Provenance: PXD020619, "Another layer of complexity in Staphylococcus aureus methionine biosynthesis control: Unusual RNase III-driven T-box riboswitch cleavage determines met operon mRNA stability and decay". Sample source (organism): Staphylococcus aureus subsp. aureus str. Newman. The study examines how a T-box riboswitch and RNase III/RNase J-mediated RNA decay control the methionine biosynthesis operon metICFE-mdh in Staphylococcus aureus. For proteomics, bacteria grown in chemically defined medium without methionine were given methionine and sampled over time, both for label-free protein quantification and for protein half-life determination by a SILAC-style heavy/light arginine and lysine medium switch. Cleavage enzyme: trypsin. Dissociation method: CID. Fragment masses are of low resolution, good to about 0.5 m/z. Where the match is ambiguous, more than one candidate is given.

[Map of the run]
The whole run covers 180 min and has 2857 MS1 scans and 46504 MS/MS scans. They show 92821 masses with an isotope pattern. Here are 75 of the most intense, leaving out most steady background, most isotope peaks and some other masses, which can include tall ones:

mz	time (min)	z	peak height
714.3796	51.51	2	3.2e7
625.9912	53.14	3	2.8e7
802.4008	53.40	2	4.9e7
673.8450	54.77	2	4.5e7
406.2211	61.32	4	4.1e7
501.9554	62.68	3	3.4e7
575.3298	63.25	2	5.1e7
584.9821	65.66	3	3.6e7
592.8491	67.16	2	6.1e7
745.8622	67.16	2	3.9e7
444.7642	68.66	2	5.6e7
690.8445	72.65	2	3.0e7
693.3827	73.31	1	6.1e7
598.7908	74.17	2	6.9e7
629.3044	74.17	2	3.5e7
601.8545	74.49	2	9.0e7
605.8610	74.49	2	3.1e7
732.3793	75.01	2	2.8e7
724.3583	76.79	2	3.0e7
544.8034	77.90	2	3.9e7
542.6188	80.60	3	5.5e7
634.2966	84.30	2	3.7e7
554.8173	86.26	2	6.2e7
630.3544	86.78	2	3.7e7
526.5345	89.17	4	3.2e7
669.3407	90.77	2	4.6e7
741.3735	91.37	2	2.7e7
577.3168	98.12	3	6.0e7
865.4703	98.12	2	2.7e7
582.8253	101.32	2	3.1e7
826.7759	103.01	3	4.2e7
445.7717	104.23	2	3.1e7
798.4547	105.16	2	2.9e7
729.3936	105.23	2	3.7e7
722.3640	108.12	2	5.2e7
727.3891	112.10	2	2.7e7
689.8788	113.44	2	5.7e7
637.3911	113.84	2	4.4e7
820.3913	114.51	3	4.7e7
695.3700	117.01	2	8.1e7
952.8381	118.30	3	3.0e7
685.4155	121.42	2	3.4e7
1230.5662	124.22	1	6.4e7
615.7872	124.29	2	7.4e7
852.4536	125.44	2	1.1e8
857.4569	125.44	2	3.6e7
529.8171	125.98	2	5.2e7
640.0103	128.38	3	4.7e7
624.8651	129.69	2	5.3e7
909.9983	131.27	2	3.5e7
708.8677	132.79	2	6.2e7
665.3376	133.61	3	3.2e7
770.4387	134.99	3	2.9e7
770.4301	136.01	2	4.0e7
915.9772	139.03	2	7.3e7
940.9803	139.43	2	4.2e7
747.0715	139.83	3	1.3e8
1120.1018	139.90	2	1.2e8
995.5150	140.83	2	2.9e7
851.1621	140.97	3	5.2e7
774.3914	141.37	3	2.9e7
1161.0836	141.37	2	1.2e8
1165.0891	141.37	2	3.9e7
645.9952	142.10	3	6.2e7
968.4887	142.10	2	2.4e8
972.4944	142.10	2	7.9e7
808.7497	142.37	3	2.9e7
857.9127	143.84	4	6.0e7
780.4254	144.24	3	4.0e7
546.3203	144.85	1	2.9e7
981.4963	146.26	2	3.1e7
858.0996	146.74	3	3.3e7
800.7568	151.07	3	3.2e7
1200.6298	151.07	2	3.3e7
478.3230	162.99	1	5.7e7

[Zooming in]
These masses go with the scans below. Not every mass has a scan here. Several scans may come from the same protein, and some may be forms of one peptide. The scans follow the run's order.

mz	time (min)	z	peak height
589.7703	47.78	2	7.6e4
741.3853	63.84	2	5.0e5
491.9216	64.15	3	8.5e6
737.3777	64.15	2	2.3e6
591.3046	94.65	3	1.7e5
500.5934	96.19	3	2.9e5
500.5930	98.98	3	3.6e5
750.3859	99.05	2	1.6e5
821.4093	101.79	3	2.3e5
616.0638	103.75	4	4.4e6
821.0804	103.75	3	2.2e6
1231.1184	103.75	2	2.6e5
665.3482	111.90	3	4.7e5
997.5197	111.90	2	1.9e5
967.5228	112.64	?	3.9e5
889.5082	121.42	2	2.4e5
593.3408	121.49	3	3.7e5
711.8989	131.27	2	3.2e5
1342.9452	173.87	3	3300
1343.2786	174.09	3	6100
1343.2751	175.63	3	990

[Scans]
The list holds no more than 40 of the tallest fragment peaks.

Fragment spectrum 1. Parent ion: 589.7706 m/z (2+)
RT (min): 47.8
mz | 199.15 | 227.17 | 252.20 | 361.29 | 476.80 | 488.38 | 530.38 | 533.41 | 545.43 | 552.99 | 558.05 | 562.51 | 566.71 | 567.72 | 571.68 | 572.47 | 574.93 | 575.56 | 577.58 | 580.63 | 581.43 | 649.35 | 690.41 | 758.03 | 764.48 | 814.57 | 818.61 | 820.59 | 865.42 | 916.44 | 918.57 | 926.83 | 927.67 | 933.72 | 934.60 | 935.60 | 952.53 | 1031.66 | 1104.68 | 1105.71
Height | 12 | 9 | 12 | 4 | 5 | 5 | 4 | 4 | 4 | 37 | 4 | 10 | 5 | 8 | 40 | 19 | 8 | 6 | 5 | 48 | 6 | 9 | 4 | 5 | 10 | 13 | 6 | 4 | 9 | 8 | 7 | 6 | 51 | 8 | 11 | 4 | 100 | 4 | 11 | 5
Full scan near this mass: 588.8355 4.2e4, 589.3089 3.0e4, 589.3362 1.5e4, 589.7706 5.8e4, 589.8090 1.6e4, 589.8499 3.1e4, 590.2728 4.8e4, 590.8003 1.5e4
Fragment ions: a2+ (199.15), b2+ (227.17), y2-H2O+ (252.20), y8++ (476.80), b5+ (530.38), y9++ (533.41), y4-NH3+ (545.43), y4+ (562.51), precursor-H2O++ (580.63), y5+ (649.35), y6+ (764.48), y7+ (865.42), y8-H2O+ (934.60), y8-H2O+ M+1 (935.60), y8+ (952.53)
Best match: LISTDSYEHN 0.99
Protein: Uncharacterized protein (NWMN_0267, A0A0H3K6P7)

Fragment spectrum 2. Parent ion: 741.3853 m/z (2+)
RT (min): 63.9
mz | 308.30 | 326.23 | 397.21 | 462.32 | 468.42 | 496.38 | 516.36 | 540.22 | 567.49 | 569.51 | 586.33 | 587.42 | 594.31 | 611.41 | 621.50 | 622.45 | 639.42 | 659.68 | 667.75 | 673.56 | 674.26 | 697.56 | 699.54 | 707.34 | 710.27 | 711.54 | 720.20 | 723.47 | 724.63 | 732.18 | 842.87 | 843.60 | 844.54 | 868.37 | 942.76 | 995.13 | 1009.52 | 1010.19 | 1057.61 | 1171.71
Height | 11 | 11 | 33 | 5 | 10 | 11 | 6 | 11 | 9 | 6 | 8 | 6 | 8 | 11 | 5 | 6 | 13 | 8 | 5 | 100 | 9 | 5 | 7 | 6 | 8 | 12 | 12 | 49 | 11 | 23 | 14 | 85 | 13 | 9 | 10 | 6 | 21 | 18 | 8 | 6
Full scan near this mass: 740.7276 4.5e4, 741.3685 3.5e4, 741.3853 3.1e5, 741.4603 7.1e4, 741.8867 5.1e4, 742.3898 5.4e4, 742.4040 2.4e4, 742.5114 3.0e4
Fragment ions: a3+ (397.21), y4+ (462.32), b4+ (540.22), y11++ (586.33), a5+ (611.41), b5-H2O+ (621.50), b5-NH3+ (622.45), b5+ (639.42), y8+ (843.60), y8+ M+1 (844.54), y9+ (942.76), y10+ (1057.61), y11+ (1171.71)
Best match: YFNDVPNAVAHVK[+8.0142] 0.99
Protein: Ribosome hibernation promotion factor (hpf, Q99VM3)

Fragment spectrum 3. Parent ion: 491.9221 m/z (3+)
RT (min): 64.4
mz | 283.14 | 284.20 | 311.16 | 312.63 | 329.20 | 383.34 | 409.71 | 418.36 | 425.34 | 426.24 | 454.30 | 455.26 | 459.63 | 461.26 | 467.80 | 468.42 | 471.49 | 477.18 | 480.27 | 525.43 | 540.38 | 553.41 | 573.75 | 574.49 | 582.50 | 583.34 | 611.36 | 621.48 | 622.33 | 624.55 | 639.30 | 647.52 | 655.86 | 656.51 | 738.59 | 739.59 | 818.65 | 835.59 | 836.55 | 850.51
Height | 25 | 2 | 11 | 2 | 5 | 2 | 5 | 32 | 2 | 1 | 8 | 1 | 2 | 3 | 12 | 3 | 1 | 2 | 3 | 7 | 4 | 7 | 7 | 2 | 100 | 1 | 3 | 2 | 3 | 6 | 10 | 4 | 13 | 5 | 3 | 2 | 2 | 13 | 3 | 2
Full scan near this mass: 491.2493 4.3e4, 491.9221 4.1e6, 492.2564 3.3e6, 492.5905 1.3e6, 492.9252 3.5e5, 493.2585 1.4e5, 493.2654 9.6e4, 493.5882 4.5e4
Relative to scan 2, the neutral mass is about 8.01 Da lighter. The peaks in common include scan 2's b4+ and b5+. Moved by the same mass, divided by the ion's charge: that scan's y4+ to 454.30, y8+ to 835.59, y11++ to 582.50.
Fragment ions: a2+ (283.14), b2+ (311.16), y8++ (418.36), y4+ (454.30), y4+ M+1 (455.26), b8++ (461.26), y9++ (467.80), y10++ (525.43), b4+ (540.38), y5+ (553.41), y11++ (582.50), b5-NH3+ (622.33), y6+ (624.55), b5+ (639.30), y7+ (738.59), y7+ M+1 (739.59), y8+ (835.59), y8+ M+1 (836.55), b7+ (850.51)
Best match: YFNDVPNAVAHVK 0.99
Protein: Ribosome hibernation promotion factor (hpf, Q99VM3)

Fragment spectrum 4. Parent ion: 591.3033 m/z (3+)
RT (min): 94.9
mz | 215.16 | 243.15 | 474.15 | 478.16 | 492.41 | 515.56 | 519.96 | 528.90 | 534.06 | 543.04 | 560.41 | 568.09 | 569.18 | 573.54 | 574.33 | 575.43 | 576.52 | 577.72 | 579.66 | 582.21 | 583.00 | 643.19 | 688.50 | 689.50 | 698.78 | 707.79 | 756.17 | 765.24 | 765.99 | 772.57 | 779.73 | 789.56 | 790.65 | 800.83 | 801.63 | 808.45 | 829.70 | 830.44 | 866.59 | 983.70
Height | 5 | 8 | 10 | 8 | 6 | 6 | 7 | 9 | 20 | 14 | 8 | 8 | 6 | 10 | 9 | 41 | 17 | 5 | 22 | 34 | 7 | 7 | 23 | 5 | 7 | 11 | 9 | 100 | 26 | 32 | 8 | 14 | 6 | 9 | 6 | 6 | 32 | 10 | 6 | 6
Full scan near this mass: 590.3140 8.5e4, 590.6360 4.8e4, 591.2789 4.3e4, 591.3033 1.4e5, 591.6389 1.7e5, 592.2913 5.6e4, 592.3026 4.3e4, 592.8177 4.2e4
Fragment ions: b8++ (492.41), b9-H2O++ (534.06), b9++ (543.04), y5+ (575.43), y5+ M+1 (576.52), y6+ (688.50), y6+ M+1 (689.50), b12++ (707.79), y7+ (789.56), y7+ M+1 (790.65)
Best match: [+57.0215]-FEIHGDNLTITDAIR 0.30; else FEIH[+57.0215]GDNLTITDAIR 0.05; else something else 0.65
Positional isomers that this scan does not fully resolve.
Protein: Ribosome hibernation promotion factor (hpf, Q99VM3), if the peptide is right

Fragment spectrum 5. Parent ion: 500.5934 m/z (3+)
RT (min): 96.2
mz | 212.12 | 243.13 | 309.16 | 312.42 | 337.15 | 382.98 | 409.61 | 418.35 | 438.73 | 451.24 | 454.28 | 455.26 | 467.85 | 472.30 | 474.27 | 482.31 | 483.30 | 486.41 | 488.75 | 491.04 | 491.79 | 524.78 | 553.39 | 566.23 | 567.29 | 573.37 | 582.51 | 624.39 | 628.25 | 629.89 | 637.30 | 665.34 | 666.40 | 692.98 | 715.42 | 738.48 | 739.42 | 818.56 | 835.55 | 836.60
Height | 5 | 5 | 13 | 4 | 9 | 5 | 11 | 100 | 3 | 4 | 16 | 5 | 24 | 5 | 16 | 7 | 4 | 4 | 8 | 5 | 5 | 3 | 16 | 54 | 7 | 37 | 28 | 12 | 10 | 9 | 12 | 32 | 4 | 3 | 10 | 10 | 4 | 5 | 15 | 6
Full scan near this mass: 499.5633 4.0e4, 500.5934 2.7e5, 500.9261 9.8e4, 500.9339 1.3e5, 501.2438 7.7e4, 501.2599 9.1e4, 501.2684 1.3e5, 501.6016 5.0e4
Relative to scan 3, the neutral mass is about 26.01 Da heavier. Shared peaks include that scan's y4+, y5+, y6+, y7+, y8+, y8++, y9++ and y11++. Moved by the same mass, divided by the ion's charge: scan 3's b2+ to 337.15, b4+ to 566.23, b5+ to 665.34, b8++ to 474.27.
Fragment ions: a2+ (309.16), b2+ (337.15), y8++ (418.35), b7++ (438.73), b3+ (451.24), y4+ (454.28), y4+ M+1 (455.26), y9++ (467.85), b8++ (474.27), y5+ (553.39), b4+ (566.23), b4+ M+1 (567.29), y11-H2O++ (573.37), y11++ (582.51), y6+ (624.39), b11++ (628.25), a5+ (637.30), b5+ (665.34), b5+ M+1 (666.40), y7+ (738.48), y7+ M+1 (739.42), y8+ (835.55), y8+ M+1 (836.60)
Best match: [+26.0157]-YFNDVPNAVAHVK 0.90
Protein: Ribosome hibernation promotion factor (hpf, Q99VM3)

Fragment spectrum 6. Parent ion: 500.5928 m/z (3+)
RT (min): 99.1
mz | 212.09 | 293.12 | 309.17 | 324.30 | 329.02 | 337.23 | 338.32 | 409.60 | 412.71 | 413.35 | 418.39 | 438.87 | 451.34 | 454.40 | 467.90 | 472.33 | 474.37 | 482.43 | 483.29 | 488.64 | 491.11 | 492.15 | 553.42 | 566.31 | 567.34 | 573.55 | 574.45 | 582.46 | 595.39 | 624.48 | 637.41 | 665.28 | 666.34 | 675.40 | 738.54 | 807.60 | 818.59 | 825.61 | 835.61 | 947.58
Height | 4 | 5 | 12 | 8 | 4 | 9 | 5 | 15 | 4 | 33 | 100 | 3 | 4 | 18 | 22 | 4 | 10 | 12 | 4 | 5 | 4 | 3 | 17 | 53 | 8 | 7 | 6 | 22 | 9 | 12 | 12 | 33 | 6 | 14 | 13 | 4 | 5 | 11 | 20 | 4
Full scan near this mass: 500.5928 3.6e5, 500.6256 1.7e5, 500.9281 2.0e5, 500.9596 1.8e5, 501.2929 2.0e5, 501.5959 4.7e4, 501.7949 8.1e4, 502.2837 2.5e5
The same precursor as scan 5, but 3 min later. The peaks in common include that scan's y4+, y5+, y6+, y7+, y8+, y8++, y9++ and y11++.
Fragment ions: a2+ (309.17), b2+ (337.23), y8++ (418.39), b7++ (438.87), b3+ (451.34), y4+ (454.40), y9++ (467.90), b8++ (474.37), y5+ (553.42), b4+ (566.31), b4+ M+1 (567.34), y11-H2O++ (573.55), y11++ (582.46), y6+ (624.48), a5+ (637.41), b5+ (665.28), b5+ M+1 (666.34), y7+ (738.54), y8-NH3+ (818.59), y8+ (835.61), b8+ (947.58)
Best match: [+26.0157]-YFNDVPNAVAHVK 0.90
Protein: Ribosome hibernation promotion factor (hpf, Q99VM3)

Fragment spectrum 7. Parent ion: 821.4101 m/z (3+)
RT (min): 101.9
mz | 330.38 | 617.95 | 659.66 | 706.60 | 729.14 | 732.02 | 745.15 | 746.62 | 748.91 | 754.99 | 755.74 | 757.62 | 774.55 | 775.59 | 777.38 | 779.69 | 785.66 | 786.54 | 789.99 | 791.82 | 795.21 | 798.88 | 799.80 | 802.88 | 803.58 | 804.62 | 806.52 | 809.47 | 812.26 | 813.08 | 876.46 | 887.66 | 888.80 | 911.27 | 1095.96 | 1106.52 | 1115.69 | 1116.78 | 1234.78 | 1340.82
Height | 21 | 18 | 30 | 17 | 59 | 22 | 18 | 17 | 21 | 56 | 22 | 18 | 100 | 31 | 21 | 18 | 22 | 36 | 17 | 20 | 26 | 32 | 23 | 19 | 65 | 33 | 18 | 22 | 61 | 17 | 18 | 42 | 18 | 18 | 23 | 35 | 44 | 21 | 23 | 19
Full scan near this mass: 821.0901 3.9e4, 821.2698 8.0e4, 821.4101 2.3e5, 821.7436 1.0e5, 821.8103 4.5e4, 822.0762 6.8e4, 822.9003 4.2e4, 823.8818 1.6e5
Fragment ions: b3+ or y5++ (330.38), b11++ (617.95), y5+ (659.66), b13++ (732.02), y19+++ (754.99), y6-NH3+ or b20-H2O+++ (757.62), y6+ (774.55), y6+ M+1 (775.59), b14-H2O++ (779.69), y7+ (887.66), y7+ M+1 (888.80), b9+ (1106.52), y9+ (1115.69), y9+ M+1 (1116.78), b11+ (1234.78)
Best match: AEERNDDLYAGIDLIN[+0.9840]NKLER 0.50; else AEERNDDLYAGIDLINN[+0.9840]KLER 0.20; else something else 0.30
Positional isomers that this scan does not fully resolve.
Protein: Ribosome hibernation promotion factor (hpf, Q99VM3), if the peptide is right

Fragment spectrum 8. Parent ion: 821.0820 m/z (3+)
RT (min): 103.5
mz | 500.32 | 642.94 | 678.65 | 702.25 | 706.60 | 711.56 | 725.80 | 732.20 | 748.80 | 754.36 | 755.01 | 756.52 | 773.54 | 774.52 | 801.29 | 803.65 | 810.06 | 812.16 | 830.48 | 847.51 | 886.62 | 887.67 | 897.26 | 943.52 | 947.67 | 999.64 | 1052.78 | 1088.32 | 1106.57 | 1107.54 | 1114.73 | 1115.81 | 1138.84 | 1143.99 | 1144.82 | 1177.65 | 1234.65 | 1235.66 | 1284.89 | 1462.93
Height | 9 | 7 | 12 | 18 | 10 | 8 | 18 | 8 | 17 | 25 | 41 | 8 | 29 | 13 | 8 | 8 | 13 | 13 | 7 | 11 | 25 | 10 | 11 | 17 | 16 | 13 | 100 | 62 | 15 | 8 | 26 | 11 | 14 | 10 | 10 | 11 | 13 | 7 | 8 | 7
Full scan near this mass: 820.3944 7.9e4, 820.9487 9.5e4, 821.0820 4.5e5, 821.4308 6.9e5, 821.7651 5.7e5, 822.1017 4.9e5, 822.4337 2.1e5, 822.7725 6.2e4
Fragment ions: y8++ (500.32), y11++ (642.94), y12++ (678.65), y18+++ (711.56), b13++ (732.20), y6-NH3+ (756.52), y6+ (773.54), y6+ M+1 (774.52), b7+ (830.48), y7+ (886.62), y7+ M+1 (887.67), b8+ (943.52), y8+ (999.64), b9+ (1106.57), b9+ M+1 (1107.54), y9+ (1114.73), y9+ M+1 (1115.81), b20++ (1143.99), b10+ (1177.65), b11+ (1234.65), b11+ M+1 (1235.66), y11+ (1284.89), b13+ (1462.93)
Best match: AEERNDDLYAGIDLINNKLER 0.99
Protein: Ribosome hibernation promotion factor (hpf, Q99VM3)

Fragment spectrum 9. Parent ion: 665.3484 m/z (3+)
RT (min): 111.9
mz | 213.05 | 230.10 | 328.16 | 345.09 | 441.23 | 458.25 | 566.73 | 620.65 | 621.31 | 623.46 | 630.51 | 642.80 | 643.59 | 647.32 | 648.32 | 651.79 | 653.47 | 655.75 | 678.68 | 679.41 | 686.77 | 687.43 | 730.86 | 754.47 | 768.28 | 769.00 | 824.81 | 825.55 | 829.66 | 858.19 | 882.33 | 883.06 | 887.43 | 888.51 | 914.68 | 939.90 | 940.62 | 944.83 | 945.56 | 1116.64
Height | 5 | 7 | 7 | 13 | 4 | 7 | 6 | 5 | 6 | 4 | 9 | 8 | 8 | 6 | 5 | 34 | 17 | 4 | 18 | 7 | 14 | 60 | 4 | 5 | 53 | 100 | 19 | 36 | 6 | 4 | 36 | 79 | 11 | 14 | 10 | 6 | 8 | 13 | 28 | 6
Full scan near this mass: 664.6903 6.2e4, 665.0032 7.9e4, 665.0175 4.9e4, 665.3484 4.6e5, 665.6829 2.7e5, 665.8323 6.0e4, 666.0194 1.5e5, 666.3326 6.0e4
Fragment ions: b2-NH3+ (213.05), b2+ (230.10), b3-NH3+ (328.16), b3+ (345.09), b4-NH3+ (441.23), b4+ (458.25), y9++ (566.73), b5+ (621.31), y10++ (623.46), y11-H2O++ (642.80), y11++ (651.79), y12-H2O++ (678.68), y12++ (687.43), y13++ (769.00), y14++ (825.55), y15++ (883.06), y7-NH3+ (887.43), y16++ (940.62)
Best match: NDDLYAGIDLINNK[+8.0142]LER[+10.0083] 0.99
Protein: Ribosome hibernation promotion factor (hpf, Q99VM3)

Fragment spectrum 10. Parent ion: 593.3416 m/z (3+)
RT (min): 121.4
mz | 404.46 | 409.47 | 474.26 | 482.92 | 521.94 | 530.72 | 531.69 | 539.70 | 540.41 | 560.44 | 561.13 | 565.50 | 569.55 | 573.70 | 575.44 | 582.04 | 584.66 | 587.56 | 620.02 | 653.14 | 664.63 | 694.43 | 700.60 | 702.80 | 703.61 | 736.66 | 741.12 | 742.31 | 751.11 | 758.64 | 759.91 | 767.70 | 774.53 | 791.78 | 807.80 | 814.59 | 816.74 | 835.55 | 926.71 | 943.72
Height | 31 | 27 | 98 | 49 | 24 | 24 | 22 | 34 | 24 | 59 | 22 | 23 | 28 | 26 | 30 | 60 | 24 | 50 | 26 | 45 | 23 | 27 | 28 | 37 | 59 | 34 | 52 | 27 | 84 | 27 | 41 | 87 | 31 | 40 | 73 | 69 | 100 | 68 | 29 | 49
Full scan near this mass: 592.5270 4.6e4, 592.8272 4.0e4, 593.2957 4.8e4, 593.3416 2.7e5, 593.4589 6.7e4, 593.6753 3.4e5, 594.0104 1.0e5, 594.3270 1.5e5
Fragment ions: b7-H2O++ (409.47), b8++ (482.92), y9++ (521.94), y10++ (565.50), y5-H2O+ (569.55), y5+ (587.56), b11++ (653.14), b12-H2O++ (694.43), y6+ (700.60), b12++ (703.61), b13++ (759.91), y7+ (814.59), b14++ (816.74), b7+ (835.55), y8-NH3+ (926.71), y8+ (943.72)
Best match: SIRYESVENLLTLIK 0.99
Protein: Glutamyl-tRNA(Gln) amidotransferase subunit A (gatA, A6QIC8)

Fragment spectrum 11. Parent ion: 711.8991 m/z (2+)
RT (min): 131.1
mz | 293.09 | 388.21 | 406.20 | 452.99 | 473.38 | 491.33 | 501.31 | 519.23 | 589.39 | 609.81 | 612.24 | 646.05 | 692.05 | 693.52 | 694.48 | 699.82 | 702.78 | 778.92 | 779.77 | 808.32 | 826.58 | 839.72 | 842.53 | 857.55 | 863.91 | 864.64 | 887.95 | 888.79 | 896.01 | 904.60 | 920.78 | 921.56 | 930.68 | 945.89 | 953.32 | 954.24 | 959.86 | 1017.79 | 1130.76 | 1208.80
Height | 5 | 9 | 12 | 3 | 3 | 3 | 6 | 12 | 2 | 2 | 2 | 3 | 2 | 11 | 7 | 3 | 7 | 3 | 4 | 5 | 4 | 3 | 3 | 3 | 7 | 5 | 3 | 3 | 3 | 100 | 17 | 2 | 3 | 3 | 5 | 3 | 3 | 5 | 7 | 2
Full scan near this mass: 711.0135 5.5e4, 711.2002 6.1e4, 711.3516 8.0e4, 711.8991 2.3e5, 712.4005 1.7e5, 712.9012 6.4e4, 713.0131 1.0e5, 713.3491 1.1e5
Fragment ions: b2+ (293.09), b3-H2O+ (388.21), b3+ (406.20), y8++ (452.99), a4+ (491.33), b4-H2O+ (501.31), b4+ (519.23), y8+ (904.60), y9+ (1017.79), y10+ (1130.76)
Best match: EYLIPYIADVVK 0.90
Protein: Ribosome maturation factor RimM (rimM, A6QGD9)

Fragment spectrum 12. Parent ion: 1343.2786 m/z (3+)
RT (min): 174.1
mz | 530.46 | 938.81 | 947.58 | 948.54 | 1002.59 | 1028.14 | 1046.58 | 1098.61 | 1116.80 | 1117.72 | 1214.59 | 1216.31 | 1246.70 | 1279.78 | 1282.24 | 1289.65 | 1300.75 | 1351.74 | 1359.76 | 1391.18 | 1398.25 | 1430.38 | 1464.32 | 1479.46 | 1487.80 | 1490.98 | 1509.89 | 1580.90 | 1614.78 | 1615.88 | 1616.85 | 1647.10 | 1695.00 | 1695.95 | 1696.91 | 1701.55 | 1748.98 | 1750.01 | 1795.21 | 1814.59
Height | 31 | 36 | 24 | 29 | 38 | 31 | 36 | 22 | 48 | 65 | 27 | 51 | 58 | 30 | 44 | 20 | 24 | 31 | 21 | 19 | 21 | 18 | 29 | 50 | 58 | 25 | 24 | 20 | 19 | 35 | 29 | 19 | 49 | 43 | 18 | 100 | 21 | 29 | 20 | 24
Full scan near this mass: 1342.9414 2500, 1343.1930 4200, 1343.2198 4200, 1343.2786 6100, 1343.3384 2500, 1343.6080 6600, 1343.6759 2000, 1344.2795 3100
Fragment ions: y4+ (530.46), b16++ (938.81), b8+ (947.58), b9+ (1046.58), y9-H2O+ (1098.61), y9+ (1116.80), b19++ or b10+ (1117.72), b11+ (1246.70), y10+ (1279.78), b12+ (1359.76), y23++ (1391.18), b13+ (1487.80), y14+ (1695.00), y14+ M+1 (1695.95)
Best match: DRGDQEVFVAELQEMQETQVDNDAYDDNEIEIIR selected as M+1 0.85; else something else 0.15
Protein: Ribosome hibernation promotion factor (hpf, Q99VM3)

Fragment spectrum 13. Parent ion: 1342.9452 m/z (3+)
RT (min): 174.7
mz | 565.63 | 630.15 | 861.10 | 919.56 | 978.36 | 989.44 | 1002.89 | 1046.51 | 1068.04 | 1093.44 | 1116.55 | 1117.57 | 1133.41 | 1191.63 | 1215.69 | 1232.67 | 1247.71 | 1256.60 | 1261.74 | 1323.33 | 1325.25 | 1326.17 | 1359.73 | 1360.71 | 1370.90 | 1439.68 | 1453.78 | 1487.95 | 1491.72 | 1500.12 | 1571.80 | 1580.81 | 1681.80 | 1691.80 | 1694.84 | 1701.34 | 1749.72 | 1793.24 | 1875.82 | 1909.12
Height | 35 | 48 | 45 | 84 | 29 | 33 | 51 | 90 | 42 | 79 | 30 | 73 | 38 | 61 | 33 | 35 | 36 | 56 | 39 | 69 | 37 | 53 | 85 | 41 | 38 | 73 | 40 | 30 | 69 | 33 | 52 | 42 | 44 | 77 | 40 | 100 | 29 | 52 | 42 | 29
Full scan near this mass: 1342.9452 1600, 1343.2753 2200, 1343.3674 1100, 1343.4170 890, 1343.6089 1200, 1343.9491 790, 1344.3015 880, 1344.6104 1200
Fragment ions: b17++ (1002.89), b9+ (1046.51), y9+ (1116.55), b10+ or b19++ (1117.57), b21-H2O++ (1215.69), b12+ (1359.73), b12+ M+1 (1360.71), y14+ (1694.84), b30++ (1749.72), b16+ (1875.82)
Best match: DRGDQEVFVAELQEMQETQVDNDAYDDNEIEIIR 0.90
Protein: Ribosome hibernation promotion factor (hpf, Q99VM3)

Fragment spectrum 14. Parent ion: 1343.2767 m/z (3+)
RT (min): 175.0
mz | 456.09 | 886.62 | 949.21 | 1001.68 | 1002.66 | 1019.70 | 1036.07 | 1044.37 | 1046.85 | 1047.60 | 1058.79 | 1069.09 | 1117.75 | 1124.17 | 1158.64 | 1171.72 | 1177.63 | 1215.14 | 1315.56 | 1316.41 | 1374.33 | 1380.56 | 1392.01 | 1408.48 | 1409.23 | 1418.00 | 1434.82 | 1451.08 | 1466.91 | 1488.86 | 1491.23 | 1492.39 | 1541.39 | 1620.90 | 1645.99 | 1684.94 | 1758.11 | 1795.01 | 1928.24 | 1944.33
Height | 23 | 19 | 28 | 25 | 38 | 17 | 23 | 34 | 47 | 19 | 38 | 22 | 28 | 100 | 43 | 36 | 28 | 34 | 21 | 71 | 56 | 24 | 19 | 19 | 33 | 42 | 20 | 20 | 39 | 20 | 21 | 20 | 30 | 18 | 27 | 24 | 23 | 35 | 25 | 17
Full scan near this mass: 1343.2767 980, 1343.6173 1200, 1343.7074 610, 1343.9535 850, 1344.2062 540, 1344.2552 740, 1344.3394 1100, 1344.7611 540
Fragment ions: y7+ (886.62), y8+ (1001.68), b9+ (1046.85), b10+ or b19++ (1117.75), y25++ (1491.23)
Best match: DRGDQEVFVAELQEMQETQVDNDAYDDNEIEIIR selected as M+1 0.55; else something else 0.45
Protein: Ribosome hibernation promotion factor (hpf, Q99VM3), if the peptide is right

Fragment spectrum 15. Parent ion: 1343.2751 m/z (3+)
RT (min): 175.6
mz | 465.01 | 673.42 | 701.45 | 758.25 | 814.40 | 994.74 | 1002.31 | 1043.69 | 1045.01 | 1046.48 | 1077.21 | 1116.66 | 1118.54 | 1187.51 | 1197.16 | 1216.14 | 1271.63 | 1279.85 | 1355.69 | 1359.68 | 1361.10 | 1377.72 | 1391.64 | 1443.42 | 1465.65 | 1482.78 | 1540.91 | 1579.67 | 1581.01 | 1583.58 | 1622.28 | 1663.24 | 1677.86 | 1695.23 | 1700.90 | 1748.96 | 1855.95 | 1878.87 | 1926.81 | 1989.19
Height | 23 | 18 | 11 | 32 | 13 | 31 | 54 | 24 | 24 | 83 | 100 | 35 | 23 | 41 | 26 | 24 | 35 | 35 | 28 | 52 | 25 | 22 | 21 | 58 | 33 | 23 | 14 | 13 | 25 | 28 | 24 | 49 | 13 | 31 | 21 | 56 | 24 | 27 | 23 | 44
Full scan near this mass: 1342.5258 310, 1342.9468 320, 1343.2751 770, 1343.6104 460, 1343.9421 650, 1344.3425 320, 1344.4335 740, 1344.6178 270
Fragment ions: a6+ (673.42), b6+ (701.45), b9+ (1046.48), y9+ (1116.66), y20-H2O++ (1197.16), y10+ (1279.85), b12+ (1359.68), y12+ (1465.65), y26++ (1540.91), y13+ (1579.67), y14-NH3+ (1677.86), b33++ (1926.81)
Best match: DRGDQEVFVAELQEMQETQVDNDAYDDNEIEIIR selected as M+1 0.80; else something else 0.20
Protein: Ribosome hibernation promotion factor (hpf, Q99VM3), if the peptide is right

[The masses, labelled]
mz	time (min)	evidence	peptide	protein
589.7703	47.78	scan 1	LISTDSYEHN	Uncharacterized protein (A0A0H3K6P7)
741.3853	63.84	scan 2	YFNDVPNAVAHVK[+8.0142]	hpf
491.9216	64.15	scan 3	YFNDVPNAVAHVK	hpf
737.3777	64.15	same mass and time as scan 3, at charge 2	YFNDVPNAVAHVK	hpf
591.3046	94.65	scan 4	[+57.0215]-FEIHGDNLTITDAIR (only a guess)	hpf, if the peptide is right
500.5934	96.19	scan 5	[+26.0157]-YFNDVPNAVAHVK	hpf
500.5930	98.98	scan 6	[+26.0157]-YFNDVPNAVAHVK	hpf
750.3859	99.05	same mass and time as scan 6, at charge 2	[+26.0157]-YFNDVPNAVAHVK	hpf
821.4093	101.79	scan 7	AEERNDDLYAGIDLIN[+0.9840]NKLER (uncertain)	hpf, if the peptide is right
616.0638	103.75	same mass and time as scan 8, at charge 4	AEERNDDLYAGIDLINNKLER	hpf
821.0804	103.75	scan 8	AEERNDDLYAGIDLINNKLER	hpf
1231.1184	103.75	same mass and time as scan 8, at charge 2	AEERNDDLYAGIDLINNKLER	hpf
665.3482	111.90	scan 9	NDDLYAGIDLINNK[+8.0142]LER[+10.0083]	hpf
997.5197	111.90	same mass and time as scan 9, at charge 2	NDDLYAGIDLINNK[+8.0142]LER[+10.0083]	hpf
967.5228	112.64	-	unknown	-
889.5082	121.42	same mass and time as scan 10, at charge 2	SIRYESVENLLTLIK	gatA
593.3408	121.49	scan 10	SIRYESVENLLTLIK	gatA
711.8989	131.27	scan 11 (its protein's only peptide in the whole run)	EYLIPYIADVVK	rimM (rests on one peptide)
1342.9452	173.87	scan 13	DRGDQEVFVAELQEMQETQVDNDAYDDNEIEIIR	hpf
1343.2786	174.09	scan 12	DRGDQEVFVAELQEMQETQVDNDAYDDNEIEIIR selected as M+1	hpf
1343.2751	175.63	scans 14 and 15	DRGDQEVFVAELQEMQETQVDNDAYDDNEIEIIR selected as M+1 (uncertain)	hpf, if the peptide is right

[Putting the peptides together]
- Scans 2, 3, 5, 6, 8, 9, 12 and 13: 4 peptides of Ribosome hibernation promotion factor (hpf, Q99VM3). These scans cover residues 31-43, 67-87 and 102-135 of its 190 residues. Scans 4, 7, 14 and 15 may belong here too.